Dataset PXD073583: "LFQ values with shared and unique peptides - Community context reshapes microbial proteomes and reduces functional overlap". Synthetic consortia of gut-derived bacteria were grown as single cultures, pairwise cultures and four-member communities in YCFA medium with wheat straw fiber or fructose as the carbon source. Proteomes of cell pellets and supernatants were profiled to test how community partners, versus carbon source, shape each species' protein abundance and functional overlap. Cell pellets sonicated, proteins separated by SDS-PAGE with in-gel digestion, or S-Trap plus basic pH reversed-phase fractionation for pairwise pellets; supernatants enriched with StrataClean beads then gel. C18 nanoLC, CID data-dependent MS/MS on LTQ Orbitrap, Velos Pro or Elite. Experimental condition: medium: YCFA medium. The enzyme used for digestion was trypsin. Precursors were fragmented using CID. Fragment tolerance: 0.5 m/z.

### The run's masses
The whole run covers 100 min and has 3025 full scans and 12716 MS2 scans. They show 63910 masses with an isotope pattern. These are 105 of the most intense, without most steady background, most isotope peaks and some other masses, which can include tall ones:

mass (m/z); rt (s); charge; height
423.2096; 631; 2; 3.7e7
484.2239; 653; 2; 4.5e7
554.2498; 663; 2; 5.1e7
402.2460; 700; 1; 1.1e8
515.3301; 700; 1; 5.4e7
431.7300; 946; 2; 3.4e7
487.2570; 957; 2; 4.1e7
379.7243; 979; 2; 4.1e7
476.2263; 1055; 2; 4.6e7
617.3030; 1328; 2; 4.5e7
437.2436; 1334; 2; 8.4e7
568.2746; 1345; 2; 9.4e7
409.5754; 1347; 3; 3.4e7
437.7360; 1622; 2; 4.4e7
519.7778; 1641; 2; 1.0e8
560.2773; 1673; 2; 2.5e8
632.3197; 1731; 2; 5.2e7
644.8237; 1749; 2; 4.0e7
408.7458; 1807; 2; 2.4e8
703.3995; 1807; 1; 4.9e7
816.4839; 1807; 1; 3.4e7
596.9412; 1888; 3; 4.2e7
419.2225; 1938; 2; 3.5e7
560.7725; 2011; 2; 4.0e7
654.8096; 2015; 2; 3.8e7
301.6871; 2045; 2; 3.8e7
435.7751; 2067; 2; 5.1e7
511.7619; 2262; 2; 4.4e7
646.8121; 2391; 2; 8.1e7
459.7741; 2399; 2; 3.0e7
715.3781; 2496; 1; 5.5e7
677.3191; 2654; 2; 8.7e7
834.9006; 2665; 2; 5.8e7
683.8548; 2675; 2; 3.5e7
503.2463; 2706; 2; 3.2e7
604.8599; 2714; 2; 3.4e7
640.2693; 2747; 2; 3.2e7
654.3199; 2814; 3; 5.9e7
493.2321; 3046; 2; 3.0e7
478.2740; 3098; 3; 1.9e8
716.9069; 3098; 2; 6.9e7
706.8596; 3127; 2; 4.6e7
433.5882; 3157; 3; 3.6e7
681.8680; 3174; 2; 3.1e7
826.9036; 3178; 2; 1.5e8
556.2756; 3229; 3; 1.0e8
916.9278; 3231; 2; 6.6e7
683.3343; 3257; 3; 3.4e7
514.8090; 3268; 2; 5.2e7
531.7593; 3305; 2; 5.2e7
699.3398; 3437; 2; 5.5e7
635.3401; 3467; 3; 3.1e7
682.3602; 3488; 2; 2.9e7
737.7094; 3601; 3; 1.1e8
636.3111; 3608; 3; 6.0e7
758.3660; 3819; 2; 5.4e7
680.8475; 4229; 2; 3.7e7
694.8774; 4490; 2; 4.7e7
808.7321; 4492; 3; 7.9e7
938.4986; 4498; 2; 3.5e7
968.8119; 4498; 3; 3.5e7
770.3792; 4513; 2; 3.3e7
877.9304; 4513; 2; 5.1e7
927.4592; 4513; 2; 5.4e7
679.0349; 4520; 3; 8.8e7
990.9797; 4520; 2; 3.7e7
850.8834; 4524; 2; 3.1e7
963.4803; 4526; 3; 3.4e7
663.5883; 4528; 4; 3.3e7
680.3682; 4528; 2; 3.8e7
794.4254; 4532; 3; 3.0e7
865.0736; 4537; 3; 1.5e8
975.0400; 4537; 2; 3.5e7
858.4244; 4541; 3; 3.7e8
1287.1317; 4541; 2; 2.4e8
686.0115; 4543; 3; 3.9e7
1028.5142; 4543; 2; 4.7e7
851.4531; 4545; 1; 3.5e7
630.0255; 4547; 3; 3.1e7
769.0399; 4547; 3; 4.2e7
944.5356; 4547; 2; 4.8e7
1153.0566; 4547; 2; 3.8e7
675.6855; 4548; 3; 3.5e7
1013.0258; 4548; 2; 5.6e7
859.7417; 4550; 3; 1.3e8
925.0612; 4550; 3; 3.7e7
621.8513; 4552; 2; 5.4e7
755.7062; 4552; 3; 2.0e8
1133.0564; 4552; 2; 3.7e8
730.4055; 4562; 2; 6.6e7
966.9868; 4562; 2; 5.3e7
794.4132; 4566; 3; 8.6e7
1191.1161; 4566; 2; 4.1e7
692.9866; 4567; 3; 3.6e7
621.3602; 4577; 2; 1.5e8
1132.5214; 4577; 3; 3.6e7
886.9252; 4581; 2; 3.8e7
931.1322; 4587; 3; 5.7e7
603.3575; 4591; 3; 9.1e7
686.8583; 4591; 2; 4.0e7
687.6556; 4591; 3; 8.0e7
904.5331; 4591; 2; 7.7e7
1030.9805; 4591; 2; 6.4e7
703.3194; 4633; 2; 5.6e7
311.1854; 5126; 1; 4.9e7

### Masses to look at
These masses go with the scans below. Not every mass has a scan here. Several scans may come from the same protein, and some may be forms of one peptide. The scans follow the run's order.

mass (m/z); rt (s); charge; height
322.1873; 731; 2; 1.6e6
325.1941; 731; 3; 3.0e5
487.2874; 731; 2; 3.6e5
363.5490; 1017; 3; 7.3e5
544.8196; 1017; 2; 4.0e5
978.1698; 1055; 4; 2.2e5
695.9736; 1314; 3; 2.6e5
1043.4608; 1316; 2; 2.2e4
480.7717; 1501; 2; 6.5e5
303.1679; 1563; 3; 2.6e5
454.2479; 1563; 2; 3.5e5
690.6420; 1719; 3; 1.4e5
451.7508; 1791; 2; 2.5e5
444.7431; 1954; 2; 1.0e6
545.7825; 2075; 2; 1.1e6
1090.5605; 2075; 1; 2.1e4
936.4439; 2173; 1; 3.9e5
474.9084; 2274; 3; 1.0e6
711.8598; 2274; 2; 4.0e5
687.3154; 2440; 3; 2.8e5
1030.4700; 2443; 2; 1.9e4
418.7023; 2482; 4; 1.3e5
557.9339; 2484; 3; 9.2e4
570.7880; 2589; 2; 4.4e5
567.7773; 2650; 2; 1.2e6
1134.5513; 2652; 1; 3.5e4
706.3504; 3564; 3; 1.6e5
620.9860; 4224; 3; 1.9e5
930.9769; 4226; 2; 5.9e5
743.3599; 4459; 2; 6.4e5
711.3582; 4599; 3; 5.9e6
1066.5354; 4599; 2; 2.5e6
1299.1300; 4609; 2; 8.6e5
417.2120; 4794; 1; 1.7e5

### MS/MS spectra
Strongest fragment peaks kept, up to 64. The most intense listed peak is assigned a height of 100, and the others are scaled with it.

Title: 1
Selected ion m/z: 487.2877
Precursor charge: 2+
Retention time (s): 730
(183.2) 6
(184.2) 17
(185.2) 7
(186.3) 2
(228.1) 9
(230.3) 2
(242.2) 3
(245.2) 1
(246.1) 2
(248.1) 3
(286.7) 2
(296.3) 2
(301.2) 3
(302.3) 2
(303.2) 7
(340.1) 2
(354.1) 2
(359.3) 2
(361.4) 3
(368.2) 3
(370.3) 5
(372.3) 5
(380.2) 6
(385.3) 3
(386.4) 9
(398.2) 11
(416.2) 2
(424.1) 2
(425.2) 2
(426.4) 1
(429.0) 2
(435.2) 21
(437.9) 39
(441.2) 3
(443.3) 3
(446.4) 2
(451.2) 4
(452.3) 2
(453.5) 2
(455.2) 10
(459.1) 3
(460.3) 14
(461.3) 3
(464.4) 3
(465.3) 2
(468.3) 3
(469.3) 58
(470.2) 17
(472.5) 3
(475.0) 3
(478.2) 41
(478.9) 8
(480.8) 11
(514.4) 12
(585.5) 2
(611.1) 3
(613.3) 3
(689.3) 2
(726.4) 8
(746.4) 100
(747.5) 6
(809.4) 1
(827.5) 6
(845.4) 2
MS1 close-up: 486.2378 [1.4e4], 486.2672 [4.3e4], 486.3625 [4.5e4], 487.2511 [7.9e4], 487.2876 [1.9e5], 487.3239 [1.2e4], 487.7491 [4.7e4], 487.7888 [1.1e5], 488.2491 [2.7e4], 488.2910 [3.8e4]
Possible peptides:
- VKGNDVITK (0.99)
Matched peaks: 228.1: b2, 248.1: y2, 361.4: y3, 437.9: y8++, 443.3: y4-NH3, 460.3: y4, 461.3: y4 isotope, 478.2: parent-H2O++, 514.4: b5, 613.3: b6, 689.3: y6, 726.4: b7, 746.4: y7, 747.5: y7 isotope, 827.5: b8

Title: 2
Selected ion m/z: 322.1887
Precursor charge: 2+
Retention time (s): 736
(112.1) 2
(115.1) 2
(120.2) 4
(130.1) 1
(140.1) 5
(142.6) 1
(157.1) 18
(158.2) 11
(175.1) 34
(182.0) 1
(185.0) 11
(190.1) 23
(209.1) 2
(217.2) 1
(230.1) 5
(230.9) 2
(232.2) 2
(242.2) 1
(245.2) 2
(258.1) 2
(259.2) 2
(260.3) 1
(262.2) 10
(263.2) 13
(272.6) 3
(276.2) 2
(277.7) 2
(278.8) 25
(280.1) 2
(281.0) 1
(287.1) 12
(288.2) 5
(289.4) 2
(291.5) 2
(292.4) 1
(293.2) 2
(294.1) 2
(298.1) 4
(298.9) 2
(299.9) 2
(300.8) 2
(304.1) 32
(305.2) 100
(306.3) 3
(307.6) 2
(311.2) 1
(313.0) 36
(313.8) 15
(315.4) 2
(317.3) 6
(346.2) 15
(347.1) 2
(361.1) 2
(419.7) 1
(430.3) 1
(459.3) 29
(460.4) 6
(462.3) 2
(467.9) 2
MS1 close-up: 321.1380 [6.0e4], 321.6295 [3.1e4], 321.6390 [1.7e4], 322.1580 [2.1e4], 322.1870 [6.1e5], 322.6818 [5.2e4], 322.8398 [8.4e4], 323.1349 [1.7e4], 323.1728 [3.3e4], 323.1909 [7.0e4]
Possible peptides: unknown

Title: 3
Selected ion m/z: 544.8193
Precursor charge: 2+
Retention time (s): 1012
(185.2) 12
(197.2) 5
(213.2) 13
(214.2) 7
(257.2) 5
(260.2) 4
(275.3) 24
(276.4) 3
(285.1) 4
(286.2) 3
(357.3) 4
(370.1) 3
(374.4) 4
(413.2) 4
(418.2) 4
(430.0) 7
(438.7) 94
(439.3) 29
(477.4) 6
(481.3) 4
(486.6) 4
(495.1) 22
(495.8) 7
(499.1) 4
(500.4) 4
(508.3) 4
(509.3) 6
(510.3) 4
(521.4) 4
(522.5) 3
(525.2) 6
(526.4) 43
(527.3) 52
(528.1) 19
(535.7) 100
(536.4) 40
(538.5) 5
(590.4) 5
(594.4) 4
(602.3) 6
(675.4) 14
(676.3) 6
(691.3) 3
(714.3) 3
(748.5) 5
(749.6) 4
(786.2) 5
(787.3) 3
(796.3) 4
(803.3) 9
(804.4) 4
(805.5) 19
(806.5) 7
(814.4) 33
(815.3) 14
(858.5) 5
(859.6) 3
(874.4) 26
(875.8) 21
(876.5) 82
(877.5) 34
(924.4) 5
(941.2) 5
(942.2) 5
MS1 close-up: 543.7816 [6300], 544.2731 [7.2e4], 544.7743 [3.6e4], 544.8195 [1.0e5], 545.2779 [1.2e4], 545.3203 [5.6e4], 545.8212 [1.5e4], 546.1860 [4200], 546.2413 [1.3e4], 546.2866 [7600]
Possible peptides:
- VIAGGTLSDKK (0.99)
Matched peaks: 185.2: a2, 213.2: b2, 257.2: y2-H2O, 275.3: y2, 438.7: y9++, 477.4: y4, 481.3: b6-H2O, 495.1: y10++, 535.7: parent-H2O++, 590.4: y5, 594.4: b7-H2O, 748.5: y7, 805.5: y8, 806.5: y8 isotope, 814.4: b9, 815.3: b9 isotope, 858.5: y9-H2O, 859.6: y9-H2O isotope, 876.5: y9, 877.5: y9 isotope

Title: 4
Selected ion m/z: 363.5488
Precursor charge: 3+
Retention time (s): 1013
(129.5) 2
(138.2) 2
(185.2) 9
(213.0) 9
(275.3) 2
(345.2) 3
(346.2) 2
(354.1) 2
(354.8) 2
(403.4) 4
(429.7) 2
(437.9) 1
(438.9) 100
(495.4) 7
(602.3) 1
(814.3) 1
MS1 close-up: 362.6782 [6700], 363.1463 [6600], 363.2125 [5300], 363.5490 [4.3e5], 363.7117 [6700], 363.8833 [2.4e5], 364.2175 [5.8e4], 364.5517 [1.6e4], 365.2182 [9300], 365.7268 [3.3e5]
The same neutral mass as scan 3, at another charge and at about the same time. Shared peaks include that scan's b2, b9, y9++ and y10++.
Possible peptides:
- VIAGGTLSDKK (0.99)
Matched peaks: 185.2: a2, 213.0: b2, 403.4: y8++, 429.7: y9-H2O++, 438.9: y9++, 495.4: y10++, 814.3: b9

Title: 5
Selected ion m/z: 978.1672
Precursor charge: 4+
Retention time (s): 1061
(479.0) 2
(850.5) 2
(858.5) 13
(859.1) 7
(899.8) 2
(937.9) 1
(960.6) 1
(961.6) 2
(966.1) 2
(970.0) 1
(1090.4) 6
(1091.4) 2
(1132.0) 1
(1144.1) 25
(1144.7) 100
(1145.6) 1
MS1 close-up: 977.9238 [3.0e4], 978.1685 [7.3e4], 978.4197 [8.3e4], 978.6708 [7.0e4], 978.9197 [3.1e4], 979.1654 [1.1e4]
Possible peptides: unidentified

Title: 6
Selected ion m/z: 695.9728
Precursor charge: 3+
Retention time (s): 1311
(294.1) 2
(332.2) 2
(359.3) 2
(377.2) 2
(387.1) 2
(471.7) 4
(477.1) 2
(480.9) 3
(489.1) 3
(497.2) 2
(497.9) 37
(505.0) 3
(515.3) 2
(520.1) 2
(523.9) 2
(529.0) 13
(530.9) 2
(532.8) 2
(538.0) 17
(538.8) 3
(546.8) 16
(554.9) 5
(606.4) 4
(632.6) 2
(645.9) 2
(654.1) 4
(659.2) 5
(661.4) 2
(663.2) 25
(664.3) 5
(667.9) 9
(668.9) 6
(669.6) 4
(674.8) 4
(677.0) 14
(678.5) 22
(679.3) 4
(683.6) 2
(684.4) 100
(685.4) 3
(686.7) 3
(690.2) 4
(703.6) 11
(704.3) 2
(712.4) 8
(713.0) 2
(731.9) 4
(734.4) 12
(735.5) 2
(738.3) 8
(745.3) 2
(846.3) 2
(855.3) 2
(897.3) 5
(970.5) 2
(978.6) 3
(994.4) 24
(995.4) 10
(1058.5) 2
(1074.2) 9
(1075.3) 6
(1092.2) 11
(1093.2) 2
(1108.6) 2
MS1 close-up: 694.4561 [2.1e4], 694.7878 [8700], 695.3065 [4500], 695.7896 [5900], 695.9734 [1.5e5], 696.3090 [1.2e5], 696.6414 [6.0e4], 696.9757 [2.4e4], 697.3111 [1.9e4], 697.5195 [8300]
Possible peptides:
- EGDKDM[Oxidation]ANTNPYAGTQTEK (0.99)
Matched peaks: 497.9: y9++, 538.0: b10-H2O++ or b10-NH3++, 546.8: b10++, 554.9: y10++, 606.4: y5, 663.2: y6, 664.3: y6 isotope, 667.9: b12-H2O++, 677.0: b12++, 703.6: b13-H2O++ or b13-NH3++, 712.4: b13++, 734.4: y7, 735.5: y7 isotope, 745.3: b7-H2O, 897.3: y8, 994.4: y9, 995.4: y9 isotope, 1074.2: b10-H2O, 1075.3: b10-H2O isotope, 1092.2: b10, 1093.2: b10 isotope

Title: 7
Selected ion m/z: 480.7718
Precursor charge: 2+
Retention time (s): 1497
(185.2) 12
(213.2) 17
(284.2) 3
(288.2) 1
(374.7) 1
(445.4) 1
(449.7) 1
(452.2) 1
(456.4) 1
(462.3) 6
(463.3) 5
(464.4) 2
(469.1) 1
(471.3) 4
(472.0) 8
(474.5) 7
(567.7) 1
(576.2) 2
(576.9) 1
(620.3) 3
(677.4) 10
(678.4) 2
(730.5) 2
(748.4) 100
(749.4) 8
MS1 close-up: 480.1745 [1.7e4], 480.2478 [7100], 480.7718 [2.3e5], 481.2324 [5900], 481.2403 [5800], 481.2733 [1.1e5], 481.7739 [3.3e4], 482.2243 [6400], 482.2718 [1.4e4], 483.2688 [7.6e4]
Compared with scan 3, this peptide measures about 128.10 Da lighter. Shared peaks include that scan's b2. Moved by the same mass: that scan's y5 to 462.3 (y4 here), y7 to 620.3 (y6 here), y8 to 677.4 (y7 here), y9 to 748.4 (y8 here).
Possible peptides:
- VIAGGTLSDK (0.90)
Matched peaks: 185.2: a2, 213.2: b2, 284.2: b3, 462.3: y4, 471.3: a6, 472.0: parent-H2O++, 620.3: y6, 677.4: y7, 678.4: y7 isotope, 730.5: y8-H2O, 748.4: y8, 749.4: y8 isotope

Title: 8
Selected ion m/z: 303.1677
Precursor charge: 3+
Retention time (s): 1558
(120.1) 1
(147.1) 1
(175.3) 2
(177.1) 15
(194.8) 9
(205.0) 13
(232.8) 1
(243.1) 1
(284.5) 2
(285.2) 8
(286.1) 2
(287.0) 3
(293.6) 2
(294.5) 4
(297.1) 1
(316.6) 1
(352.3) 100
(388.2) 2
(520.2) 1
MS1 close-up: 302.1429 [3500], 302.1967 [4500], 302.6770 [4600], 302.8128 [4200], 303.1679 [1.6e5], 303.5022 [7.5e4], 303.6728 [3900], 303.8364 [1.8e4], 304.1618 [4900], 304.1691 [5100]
Possible peptides:
- GFAEDLKK (0.99)
Matched peaks: 177.1: a2, 194.8: y3++, 205.0: b2, 284.5: y7+++, 352.3: y6++, 520.2: b5

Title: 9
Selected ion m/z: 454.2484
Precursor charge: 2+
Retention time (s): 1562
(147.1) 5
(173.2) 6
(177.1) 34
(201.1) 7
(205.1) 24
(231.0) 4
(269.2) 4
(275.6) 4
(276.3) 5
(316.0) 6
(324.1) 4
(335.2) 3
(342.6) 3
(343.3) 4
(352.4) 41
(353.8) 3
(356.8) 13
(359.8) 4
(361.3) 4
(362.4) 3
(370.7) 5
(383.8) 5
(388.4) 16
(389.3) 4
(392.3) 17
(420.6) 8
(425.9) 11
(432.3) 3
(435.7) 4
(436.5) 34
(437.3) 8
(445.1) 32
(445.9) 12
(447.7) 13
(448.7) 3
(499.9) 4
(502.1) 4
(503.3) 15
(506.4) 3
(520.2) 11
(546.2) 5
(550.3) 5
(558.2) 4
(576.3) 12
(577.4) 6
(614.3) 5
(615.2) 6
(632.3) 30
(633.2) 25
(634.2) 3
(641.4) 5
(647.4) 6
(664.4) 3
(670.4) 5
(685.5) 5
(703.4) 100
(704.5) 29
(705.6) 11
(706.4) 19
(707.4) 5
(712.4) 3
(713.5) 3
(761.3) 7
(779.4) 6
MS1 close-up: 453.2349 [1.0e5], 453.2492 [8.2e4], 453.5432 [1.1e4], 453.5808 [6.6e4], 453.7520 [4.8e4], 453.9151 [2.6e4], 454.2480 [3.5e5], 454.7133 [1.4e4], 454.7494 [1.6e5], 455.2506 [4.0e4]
The same neutral mass as scan 8, at another charge and at about the same time. The peaks in common include that scan's b2, b5 and y6++.
Possible peptides:
- GFAEDLKK (0.99)
Matched peaks: 147.1: y1, 177.1: a2, 205.1: b2, 352.4: y6++, 388.4: y3, 389.3: y3 isotope, 425.9: y7++, 445.1: parent-H2O++, 502.1: b5-H2O, 503.3: y4, 520.2: b5, 614.3: y5-H2O, 615.2: b6-H2O, 632.3: y5, 685.5: y6-H2O, 703.4: y6, 704.5: y6 isotope, 761.3: b7

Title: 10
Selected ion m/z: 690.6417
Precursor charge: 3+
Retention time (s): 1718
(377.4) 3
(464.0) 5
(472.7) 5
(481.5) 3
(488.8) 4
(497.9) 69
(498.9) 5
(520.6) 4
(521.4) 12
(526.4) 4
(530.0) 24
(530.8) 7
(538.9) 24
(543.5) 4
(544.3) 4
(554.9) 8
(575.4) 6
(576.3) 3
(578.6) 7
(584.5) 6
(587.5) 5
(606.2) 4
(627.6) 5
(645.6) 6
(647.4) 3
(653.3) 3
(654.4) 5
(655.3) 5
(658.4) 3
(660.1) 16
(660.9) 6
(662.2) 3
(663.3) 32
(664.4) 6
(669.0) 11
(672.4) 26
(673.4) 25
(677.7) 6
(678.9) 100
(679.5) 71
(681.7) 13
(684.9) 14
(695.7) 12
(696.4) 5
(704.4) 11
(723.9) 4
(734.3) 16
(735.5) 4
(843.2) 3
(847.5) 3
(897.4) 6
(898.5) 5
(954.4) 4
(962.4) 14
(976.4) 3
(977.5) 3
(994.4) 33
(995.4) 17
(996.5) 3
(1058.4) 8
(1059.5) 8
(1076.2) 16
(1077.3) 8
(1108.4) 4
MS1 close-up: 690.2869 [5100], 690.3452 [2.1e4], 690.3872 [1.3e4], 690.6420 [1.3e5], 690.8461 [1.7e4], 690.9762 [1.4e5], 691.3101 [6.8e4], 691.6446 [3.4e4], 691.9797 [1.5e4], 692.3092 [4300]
Compared with scan 6, the neutral mass is about 15.99 Da lighter. Recurring here: scan 6's y5, y6, y7, y8, y9, y9++ and y10++. Shifted by that mass, divided by the ion's charge: scan 6's b10 to 1076.2, b10++ to 538.9, b12++ to 669.0, b13++ to 704.4.
Possible peptides:
- EGDKDMANTNPYAGTQTEK (0.90)
Matched peaks: 497.9: y9++, 530.0: b10-H2O++ or b10-NH3++, 538.9: b10++, 554.9: y10++, 606.2: y5, 662.2: y12++, 663.3: y6, 664.4: y6 isotope, 669.0: b12++, 684.9: parent-H2O+++, 695.7: b13-H2O++ or b13-NH3++, 704.4: b13++, 734.3: y7, 735.5: y7 isotope, 843.2: b8-H2O, 847.5: b16++, 897.4: y8, 962.4: b9 or b18++, 994.4: y9, 995.4: y9 isotope, 1058.4: b10-H2O, 1076.2: b10, 1077.3: b10 isotope, 1108.4: y10

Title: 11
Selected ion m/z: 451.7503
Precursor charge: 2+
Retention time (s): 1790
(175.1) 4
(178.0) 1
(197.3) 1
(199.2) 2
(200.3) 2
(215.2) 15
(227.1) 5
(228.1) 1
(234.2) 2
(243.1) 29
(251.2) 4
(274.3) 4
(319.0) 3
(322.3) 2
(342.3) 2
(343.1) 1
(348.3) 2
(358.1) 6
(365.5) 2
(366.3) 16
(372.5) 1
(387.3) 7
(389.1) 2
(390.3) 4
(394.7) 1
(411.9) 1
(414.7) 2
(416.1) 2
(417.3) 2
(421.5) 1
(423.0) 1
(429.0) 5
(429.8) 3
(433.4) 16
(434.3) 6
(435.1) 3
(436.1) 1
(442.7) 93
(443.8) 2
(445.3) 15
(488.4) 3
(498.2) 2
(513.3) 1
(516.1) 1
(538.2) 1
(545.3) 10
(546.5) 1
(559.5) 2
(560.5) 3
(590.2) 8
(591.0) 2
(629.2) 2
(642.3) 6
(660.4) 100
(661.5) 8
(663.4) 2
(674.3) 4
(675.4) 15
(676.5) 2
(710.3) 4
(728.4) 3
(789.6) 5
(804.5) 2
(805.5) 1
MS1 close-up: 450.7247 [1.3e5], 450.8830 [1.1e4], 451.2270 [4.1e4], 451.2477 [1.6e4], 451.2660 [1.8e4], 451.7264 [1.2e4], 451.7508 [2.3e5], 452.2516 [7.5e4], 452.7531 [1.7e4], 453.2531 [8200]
Possible peptides:
- LEDGTLVR (0.98)
Matched peaks: 175.1: y1, 215.2: a2, 243.1: b2, 274.3: y2, 358.1: b3, 387.3: y3, 442.7: parent-H2O++, 488.4: y4, 545.3: y5, 546.5: y5 isotope, 642.3: y6-H2O, 660.4: y6, 661.5: y6 isotope, 710.3: b7-H2O, 728.4: b7, 789.6: y7

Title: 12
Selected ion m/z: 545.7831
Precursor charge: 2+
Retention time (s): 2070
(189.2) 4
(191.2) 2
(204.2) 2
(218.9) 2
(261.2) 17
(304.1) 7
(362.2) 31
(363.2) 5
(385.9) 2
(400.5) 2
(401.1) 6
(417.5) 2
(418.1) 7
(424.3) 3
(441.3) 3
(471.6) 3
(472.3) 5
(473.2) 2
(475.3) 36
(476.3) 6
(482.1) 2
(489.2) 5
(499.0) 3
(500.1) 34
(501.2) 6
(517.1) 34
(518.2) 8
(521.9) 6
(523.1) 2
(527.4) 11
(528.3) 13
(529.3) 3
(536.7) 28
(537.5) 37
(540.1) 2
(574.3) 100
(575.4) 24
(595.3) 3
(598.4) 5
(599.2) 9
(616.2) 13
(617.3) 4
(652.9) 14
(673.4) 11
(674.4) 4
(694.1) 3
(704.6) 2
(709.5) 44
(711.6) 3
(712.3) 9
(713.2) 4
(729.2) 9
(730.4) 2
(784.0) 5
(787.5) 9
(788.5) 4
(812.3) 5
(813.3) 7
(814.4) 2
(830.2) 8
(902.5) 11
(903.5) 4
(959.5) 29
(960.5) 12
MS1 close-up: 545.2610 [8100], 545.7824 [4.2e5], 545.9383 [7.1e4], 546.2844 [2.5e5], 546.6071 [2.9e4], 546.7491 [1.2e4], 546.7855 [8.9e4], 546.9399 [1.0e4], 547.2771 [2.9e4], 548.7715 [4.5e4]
Possible peptides:
- MGDNVVLTGGK (0.99)
Matched peaks: 189.2: b2, 204.2: y2, 261.2: y3, 304.1: b3, 362.2: y4, 363.2: y4 isotope, 401.1: b4-NH3, 418.1: b4, 475.3: y5, 476.3: y5 isotope, 489.2: a5, 500.1: b5-NH3, 501.2: b5-NH3 isotope, 517.1: b5, 518.2: b5 isotope, 536.7: parent-H2O++, 574.3: y6, 575.4: y6 isotope, 599.2: b6-NH3, 616.2: b6, 617.3: b6 isotope, 673.4: y7, 674.4: y7 isotope, 712.3: b7-NH3, 713.2: b7-NH3 isotope, 787.5: y8, 788.5: y8 isotope, 812.3: b8-H2O, 813.3: b8-NH3, 814.4: b8-NH3 isotope, 902.5: y9, 903.5: y9 isotope, 959.5: y10, 960.5: y10 isotope

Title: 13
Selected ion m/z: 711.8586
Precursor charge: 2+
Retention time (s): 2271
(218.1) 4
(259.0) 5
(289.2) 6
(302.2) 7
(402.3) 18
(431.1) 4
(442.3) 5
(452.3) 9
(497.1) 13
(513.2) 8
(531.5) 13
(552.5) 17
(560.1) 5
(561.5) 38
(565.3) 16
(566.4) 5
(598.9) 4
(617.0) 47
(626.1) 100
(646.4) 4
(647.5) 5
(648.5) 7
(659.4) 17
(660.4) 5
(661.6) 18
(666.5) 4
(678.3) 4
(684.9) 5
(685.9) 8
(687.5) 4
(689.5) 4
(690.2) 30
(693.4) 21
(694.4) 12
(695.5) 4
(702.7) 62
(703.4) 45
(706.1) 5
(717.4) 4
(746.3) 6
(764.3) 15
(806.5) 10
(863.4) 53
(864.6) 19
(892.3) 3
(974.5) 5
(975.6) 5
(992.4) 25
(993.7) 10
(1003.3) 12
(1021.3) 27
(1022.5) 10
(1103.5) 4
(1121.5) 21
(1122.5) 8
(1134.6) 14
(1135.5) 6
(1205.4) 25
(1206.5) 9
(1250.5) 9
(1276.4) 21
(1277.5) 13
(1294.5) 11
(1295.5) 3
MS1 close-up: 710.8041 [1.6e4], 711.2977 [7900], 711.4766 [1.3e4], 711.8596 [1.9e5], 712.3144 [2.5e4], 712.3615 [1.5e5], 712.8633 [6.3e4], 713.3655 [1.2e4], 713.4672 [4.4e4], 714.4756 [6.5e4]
Possible peptides:
- TAEEEGFKELAAK (0.99)
Matched peaks: 218.1: y2, 289.2: y3, 302.2: b3, 402.3: y4, 431.1: b4, 497.1: y9++, 513.2: y5-H2O, 560.1: b5, 561.5: y10++, 617.0: b6, 626.1: y11++, 659.4: y6, 660.4: y6 isotope, 661.6: y12++, 702.7: parent-H2O++, 746.3: b7-H2O, 764.3: b7, 806.5: y7, 863.4: y8, 864.6: y8 isotope, 892.3: b8, 974.5: y9-H2O, 992.4: y9, 1003.3: b9-H2O, 1021.3: b9, 1022.5: b9 isotope, 1103.5: y10-H2O, 1121.5: y10, 1122.5: y10 isotope, 1134.6: b10, 1135.5: b10 isotope, 1205.4: b11, 1206.5: b11 isotope, 1250.5: y11, 1276.4: b12, 1277.5: b12 isotope

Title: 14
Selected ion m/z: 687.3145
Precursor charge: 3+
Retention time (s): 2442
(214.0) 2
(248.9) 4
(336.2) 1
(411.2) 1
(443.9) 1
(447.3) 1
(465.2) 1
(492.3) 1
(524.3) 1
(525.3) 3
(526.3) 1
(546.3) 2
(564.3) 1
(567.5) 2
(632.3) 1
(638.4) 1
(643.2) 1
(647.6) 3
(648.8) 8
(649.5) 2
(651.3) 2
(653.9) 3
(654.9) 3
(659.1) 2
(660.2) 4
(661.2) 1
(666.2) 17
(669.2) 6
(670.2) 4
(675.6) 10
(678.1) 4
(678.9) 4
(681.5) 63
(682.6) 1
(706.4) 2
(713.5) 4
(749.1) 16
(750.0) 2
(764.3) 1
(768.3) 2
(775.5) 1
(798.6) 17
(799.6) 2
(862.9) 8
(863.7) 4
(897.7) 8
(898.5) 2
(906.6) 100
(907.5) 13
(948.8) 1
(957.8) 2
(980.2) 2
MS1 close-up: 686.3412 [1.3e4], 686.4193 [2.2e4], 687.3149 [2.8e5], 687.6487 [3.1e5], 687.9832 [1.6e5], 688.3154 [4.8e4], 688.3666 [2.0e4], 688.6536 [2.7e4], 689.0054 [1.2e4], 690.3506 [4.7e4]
Possible peptides:
- TM[Oxidation]SEVAEYTEQHINYTK (0.99)
Matched peaks: 248.9: b2, 525.3: y4, 526.3: y4 isotope, 648.8: y10++, 653.9: y16+++, 681.5: parent-H2O+++, 713.5: y11++, 749.1: y12++, 798.6: y13++, 862.9: y14++, 897.7: y15-H2O++ or b15-H2O++, 906.6: y15++, 980.2: y16++

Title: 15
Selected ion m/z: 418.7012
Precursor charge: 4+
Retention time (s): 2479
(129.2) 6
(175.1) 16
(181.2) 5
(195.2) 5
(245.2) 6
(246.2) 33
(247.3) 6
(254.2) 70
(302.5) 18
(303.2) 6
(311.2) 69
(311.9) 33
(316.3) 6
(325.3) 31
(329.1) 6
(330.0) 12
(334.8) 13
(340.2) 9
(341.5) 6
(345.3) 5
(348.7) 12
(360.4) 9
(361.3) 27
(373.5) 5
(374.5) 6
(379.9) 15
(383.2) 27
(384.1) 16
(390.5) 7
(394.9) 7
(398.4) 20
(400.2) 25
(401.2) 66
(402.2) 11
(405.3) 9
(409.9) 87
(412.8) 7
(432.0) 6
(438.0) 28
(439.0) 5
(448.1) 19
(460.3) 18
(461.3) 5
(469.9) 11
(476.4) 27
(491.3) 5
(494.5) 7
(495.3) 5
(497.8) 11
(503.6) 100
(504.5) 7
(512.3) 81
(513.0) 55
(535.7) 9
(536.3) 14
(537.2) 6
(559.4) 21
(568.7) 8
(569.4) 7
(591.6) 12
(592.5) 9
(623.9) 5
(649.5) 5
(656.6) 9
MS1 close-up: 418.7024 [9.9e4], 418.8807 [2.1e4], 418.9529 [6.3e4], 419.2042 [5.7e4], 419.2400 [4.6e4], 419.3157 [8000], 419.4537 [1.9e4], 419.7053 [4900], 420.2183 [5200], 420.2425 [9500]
Possible peptides:
- YKDEIEKFEEDAR (0.90)
Matched peaks: 175.1: y1, 246.2: y2, 325.3: b5++, 361.3: y3, 379.9: y9+++, 448.1: y7++, 512.3: y8++, 536.3: b4, 537.2: b4 isotope, 568.7: y9++, 649.5: b5, 656.6: b10++

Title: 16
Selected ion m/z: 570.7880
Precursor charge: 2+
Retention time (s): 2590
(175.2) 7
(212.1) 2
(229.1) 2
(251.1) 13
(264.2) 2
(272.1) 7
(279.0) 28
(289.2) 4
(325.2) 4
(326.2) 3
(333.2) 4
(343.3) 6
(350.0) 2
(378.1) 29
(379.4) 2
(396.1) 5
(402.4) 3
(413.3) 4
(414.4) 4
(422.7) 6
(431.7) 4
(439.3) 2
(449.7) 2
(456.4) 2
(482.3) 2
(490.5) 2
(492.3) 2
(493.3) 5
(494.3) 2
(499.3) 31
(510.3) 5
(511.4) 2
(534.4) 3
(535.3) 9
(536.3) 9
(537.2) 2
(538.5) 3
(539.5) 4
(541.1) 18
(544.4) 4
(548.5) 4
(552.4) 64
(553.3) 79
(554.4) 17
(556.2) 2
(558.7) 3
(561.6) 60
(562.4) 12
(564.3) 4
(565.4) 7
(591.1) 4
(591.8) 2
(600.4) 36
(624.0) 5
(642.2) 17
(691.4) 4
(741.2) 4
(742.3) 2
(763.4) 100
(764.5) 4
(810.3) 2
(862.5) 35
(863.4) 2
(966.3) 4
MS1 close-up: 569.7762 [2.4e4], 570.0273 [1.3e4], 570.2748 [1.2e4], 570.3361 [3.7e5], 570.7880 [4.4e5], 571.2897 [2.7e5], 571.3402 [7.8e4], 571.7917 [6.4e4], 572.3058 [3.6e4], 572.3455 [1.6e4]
Possible peptides:
- DYVYTPAGVR (0.99)
Matched peaks: 175.2: y1, 251.1: a2, 279.0: b2, 378.1: b3, 431.7: y8++, 482.3: y5-NH3, 499.3: y5, 541.1: b4, 561.6: parent-H2O++, 600.4: y6, 642.2: b5, 763.4: y7, 764.5: y7 isotope, 810.3: b7, 862.5: y8, 863.4: y8 isotope

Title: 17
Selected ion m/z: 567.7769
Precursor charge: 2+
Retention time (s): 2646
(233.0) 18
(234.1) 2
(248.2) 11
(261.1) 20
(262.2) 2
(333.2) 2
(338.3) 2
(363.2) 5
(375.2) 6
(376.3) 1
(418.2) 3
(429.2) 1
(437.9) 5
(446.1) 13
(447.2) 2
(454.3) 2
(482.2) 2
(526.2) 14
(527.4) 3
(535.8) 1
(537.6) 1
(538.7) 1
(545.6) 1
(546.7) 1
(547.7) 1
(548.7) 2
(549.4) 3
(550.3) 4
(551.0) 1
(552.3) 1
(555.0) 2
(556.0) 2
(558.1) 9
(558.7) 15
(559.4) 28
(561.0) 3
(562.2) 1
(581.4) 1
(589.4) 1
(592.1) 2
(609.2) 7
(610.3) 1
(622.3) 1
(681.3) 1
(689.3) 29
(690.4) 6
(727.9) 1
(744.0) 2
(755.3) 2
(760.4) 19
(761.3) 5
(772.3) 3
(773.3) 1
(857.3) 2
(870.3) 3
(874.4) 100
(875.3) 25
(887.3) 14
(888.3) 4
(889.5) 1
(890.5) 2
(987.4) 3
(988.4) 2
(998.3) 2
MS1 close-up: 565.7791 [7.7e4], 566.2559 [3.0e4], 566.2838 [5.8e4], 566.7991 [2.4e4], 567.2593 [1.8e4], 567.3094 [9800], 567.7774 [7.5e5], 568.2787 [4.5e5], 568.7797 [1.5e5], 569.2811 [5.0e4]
Possible peptides:
- FLNAYYDTK (0.99)
Matched peaks: 233.0: a2, 248.2: y2, 261.1: b2, 363.2: y3, 375.2: b3, 376.3: b3 isotope, 418.2: a4, 437.9: y7++, 446.1: b4, 447.2: b4 isotope, 526.2: y4, 558.7: parent-H2O++, 609.2: b5, 610.3: b5 isotope, 689.3: y5, 690.4: y5 isotope, 755.3: b6-NH3, 760.4: y6, 761.3: y6 isotope, 772.3: b6, 773.3: b6 isotope, 870.3: b7-NH3, 874.4: y7, 875.3: y7 isotope, 887.3: b7, 888.3: b7 isotope, 987.4: y8

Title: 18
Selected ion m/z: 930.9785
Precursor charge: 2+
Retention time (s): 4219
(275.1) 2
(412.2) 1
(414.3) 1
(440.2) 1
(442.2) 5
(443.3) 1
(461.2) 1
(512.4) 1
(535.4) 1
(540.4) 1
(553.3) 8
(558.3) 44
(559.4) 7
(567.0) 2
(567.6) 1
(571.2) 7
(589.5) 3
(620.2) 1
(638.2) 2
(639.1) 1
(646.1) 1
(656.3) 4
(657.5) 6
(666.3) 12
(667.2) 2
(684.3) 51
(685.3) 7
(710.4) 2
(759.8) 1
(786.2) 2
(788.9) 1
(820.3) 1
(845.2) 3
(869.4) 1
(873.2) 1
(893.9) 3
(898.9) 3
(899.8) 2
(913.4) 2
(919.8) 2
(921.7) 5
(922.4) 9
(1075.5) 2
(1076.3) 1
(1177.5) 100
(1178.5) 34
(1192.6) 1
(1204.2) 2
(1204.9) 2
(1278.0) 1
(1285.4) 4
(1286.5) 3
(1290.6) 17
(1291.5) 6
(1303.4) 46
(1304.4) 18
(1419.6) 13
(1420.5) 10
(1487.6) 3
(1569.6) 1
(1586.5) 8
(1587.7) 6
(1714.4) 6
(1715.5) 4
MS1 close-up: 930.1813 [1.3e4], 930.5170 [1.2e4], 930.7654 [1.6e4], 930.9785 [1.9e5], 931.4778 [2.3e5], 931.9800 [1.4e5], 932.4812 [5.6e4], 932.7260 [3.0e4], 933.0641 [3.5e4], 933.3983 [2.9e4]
Possible peptides:
- GDLGVEIPFM[Oxidation]EVPSVQK (0.99)
Matched peaks: 275.1: y2, 442.2: b5, 443.3: b5 isotope, 461.2: y4, 553.3: b6-H2O, 558.3: y5, 559.4: y5 isotope, 571.2: b6, 589.5: y10++, 656.3: a7, 657.5: y6, 666.3: b7-H2O, 667.2: b7-H2O isotope, 684.3: b7, 685.3: b7 isotope, 786.2: y7, 921.7: parent-H2O++, 1075.5: b10, 1076.3: b10 isotope, 1177.5: y10, 1178.5: y10 isotope, 1285.4: b12-H2O, 1286.5: b12-H2O isotope, 1290.6: y11, 1291.5: y11 isotope, 1303.4: b12, 1304.4: b12 isotope, 1419.6: y12, 1420.5: y12 isotope, 1487.6: b14, 1586.5: b15, 1587.7: b15 isotope

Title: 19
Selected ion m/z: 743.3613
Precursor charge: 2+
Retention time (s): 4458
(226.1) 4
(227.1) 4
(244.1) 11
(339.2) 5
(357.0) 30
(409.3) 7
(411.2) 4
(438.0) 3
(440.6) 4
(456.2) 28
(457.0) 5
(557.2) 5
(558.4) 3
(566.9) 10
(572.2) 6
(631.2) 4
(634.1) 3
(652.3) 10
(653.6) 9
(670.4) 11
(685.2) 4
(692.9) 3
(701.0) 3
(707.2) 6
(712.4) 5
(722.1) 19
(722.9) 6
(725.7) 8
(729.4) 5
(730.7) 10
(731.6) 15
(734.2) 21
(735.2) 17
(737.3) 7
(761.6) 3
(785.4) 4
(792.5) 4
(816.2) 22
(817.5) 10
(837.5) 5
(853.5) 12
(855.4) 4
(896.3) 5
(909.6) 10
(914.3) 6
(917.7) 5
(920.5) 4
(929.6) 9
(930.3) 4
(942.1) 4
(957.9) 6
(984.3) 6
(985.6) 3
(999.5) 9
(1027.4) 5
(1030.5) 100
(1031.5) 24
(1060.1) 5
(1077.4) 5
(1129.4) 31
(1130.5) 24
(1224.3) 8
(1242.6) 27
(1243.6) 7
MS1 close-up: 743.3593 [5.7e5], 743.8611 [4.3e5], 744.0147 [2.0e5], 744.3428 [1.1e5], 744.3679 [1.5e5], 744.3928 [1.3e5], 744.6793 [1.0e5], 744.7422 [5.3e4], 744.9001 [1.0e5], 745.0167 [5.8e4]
Possible peptides:
- DQLVTIDEYFDK (0.99)
Matched peaks: 226.1: b2-H2O, 244.1: b2, 339.2: b3-H2O, 357.0: b3, 409.3: y3, 456.2: b4, 557.2: b5, 572.2: y4, 652.3: b6-H2O, 670.4: b6, 734.2: parent-H2O++, 785.4: b7, 816.2: y6, 896.3: b8-H2O, 914.3: b8, 929.6: y7, 1030.5: y8, 1031.5: y8 isotope, 1077.4: b9, 1129.4: y9, 1130.5: y9 isotope, 1242.6: y10, 1243.6: y10 isotope

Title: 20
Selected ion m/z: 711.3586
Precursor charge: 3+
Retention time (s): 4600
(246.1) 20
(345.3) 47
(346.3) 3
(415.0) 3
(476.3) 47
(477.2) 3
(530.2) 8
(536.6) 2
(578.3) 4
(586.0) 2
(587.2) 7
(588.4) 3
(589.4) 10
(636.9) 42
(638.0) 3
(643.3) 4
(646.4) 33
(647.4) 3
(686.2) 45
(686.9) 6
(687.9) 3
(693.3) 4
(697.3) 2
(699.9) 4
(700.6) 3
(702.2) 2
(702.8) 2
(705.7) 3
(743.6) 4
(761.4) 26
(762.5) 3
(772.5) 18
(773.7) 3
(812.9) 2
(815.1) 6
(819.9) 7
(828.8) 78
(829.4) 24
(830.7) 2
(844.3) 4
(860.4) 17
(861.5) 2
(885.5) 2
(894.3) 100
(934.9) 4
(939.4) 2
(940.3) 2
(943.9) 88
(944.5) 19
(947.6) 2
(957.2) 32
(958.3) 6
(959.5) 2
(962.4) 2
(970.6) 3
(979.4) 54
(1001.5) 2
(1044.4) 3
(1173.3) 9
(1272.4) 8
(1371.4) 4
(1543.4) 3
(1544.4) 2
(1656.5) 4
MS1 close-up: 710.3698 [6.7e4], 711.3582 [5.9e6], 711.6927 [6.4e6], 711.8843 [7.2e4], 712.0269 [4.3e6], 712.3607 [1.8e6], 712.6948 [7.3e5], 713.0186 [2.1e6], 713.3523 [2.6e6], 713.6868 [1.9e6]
Possible peptides:
- SGVDNIEEISEVVDGIMVAR (0.99)
Matched peaks: 246.1: y2, 345.3: y3, 476.3: y4, 477.2: y4 isotope, 578.3: b11-H2O++, 587.2: b11++, 589.4: y5, 636.9: b12++, 646.4: y6, 647.4: y6 isotope, 686.2: b13++, 761.4: y7, 762.5: y7 isotope, 772.5: b15++, 819.9: b16-H2O++, 828.8: b16++, 844.3: b8, 860.4: y8, 861.5: y8 isotope, 894.3: b17++, 934.9: b18-H2O++, 939.4: b9-H2O, 940.3: b9-H2O isotope, 943.9: b18++, 957.2: b9, 958.3: b9 isotope, 970.6: b19-H2O++, 979.4: b19++, 1044.4: b10, 1272.4: b12

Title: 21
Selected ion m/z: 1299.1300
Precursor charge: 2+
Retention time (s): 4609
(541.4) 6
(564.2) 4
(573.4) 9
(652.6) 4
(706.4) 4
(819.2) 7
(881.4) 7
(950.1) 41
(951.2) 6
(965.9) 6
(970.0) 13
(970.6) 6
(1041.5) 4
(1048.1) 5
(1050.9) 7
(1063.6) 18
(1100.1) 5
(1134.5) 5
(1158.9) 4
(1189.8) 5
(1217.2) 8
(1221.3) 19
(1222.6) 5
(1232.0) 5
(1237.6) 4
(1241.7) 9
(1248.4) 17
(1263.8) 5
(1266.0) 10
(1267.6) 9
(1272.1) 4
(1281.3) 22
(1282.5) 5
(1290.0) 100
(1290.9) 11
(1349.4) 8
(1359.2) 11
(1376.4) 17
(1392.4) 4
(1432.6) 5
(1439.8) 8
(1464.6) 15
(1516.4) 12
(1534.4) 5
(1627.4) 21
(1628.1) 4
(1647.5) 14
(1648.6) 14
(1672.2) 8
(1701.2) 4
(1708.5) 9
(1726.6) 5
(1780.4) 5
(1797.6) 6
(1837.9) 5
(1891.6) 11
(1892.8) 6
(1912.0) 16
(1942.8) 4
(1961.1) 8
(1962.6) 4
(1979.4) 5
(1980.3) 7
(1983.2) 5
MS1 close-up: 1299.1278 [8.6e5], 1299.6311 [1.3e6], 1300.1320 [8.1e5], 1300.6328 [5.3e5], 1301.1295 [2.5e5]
Possible peptides:
- AEISDVANAVYDGASAIMLSGESAAGK (0.99)
Matched peaks: 819.2: y9, 950.1: y10, 951.2: y10 isotope, 1041.5: y22++, 1134.5: y12, 1221.3: y13, 1248.4: b12, 1290.0: parent-H2O++, 1349.4: y15, 1359.2: b14-NH3, 1376.4: b14, 1464.6: y16, 1516.4: b16-H2O, 1534.4: b16, 1627.4: y17, 1647.5: b17, 1648.6: b17 isotope, 1708.5: y18-H2O, 1726.6: y18, 1797.6: y19, 1891.6: b19, 1892.8: b19 isotope

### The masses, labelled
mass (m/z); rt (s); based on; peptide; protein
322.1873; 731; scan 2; unassigned; -
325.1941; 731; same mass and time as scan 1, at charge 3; VKGNDVITK; Pyruvate kinase (A0A1M6ASV9)
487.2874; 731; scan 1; VKGNDVITK; Pyruvate kinase (A0A1M6ASV9)
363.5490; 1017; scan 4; VIAGGTLSDKK; Pyruvate kinase (A0A1M6ASV9)
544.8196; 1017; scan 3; VIAGGTLSDKK; Pyruvate kinase (A0A1M6ASV9)
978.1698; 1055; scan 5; unassigned; -
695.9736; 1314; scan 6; EGDKDM[Oxidation]ANTNPYAGTQTEK; Rubrerythrin (A0A1M5Z3B4)
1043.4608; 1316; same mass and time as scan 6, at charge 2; EGDKDM[Oxidation]ANTNPYAGTQTEK; Rubrerythrin (A0A1M5Z3B4)
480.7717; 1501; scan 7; VIAGGTLSDK; Pyruvate kinase (A0A1M6ASV9)
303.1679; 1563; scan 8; GFAEDLKK; Pyruvate kinase (A0A1M6ASV9)
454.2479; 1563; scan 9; GFAEDLKK; Pyruvate kinase (A0A1M6ASV9)
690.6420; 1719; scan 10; EGDKDMANTNPYAGTQTEK; Rubrerythrin (A0A1M5Z3B4)
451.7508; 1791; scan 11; LEDGTLVR; DUF3298 domain-containing protein (A0A1M5T6U7)
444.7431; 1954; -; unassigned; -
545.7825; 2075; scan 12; MGDNVVLTGGK; Pyruvate kinase (A0A1M6ASV9)
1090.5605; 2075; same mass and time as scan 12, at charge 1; MGDNVVLTGGK; Pyruvate kinase (A0A1M6ASV9)
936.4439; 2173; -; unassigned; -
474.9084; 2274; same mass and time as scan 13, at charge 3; TAEEEGFKELAAK; Rubrerythrin (A0A1M5Z3B4)
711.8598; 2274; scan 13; TAEEEGFKELAAK; Rubrerythrin (A0A1M5Z3B4)
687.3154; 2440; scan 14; TM[Oxidation]SEVAEYTEQHINYTK; Pyruvate kinase (A0A1M6ASV9)
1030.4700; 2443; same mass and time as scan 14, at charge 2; TM[Oxidation]SEVAEYTEQHINYTK; Pyruvate kinase (A0A1M6ASV9)
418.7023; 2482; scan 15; YKDEIEKFEEDAR; DUF3298 domain-containing protein (A0A1M5T6U7)
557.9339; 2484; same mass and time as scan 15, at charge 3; YKDEIEKFEEDAR; DUF3298 domain-containing protein (A0A1M5T6U7)
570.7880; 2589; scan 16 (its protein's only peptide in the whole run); DYVYTPAGVR; Ca-activated chloride channel family protein (A0A1M6FCX1) (rests on one peptide)
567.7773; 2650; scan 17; FLNAYYDTK; Pyruvate, phosphate dikinase (A0A1M5W8Z3)
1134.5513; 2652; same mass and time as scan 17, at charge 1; FLNAYYDTK; Pyruvate, phosphate dikinase (A0A1M5W8Z3)
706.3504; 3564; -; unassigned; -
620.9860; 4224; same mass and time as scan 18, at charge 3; GDLGVEIPFM[Oxidation]EVPSVQK; Pyruvate kinase (A0A1M6ASV9)
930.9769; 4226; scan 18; GDLGVEIPFM[Oxidation]EVPSVQK; Pyruvate kinase (A0A1M6ASV9)
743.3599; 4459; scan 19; DQLVTIDEYFDK; DUF3298 domain-containing protein (A0A1M5T6U7)
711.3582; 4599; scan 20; SGVDNIEEISEVVDGIMVAR; Pyruvate kinase (A0A1M6ASV9)
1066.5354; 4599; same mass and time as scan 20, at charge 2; SGVDNIEEISEVVDGIMVAR; Pyruvate kinase (A0A1M6ASV9)
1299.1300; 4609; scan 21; AEISDVANAVYDGASAIMLSGESAAGK; Pyruvate kinase (A0A1M6ASV9)
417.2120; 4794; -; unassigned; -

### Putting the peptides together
- Scans 1, 3, 4, 7, 8, 9, 12, 14, 18, 20 and 21: 9 peptides of Pyruvate kinase (SAMN02745229_03024, A0A1M6ASV9, Butyrivibrio fibrisolvens). These scans cover residues 110-117, 135-154, 223-259, 291-317, 325-341 and 444-454 of its 475 residues.
- Scans 6, 10 and 13: 2 peptides of Rubrerythrin (SAMN02745229_01970, A0A1M5Z3B4, Butyrivibrio fibrisolvens). These scans cover residues 46-64 and 148-160 of its 231 residues.
- Scans 11, 15 and 19: 3 peptides of DUF3298 domain-containing protein (SAMN02745229_00497, A0A1M5T6U7, Butyrivibrio fibrisolvens). These scans cover residues 146-158, 368-379 and 541-548 of its 576 residues.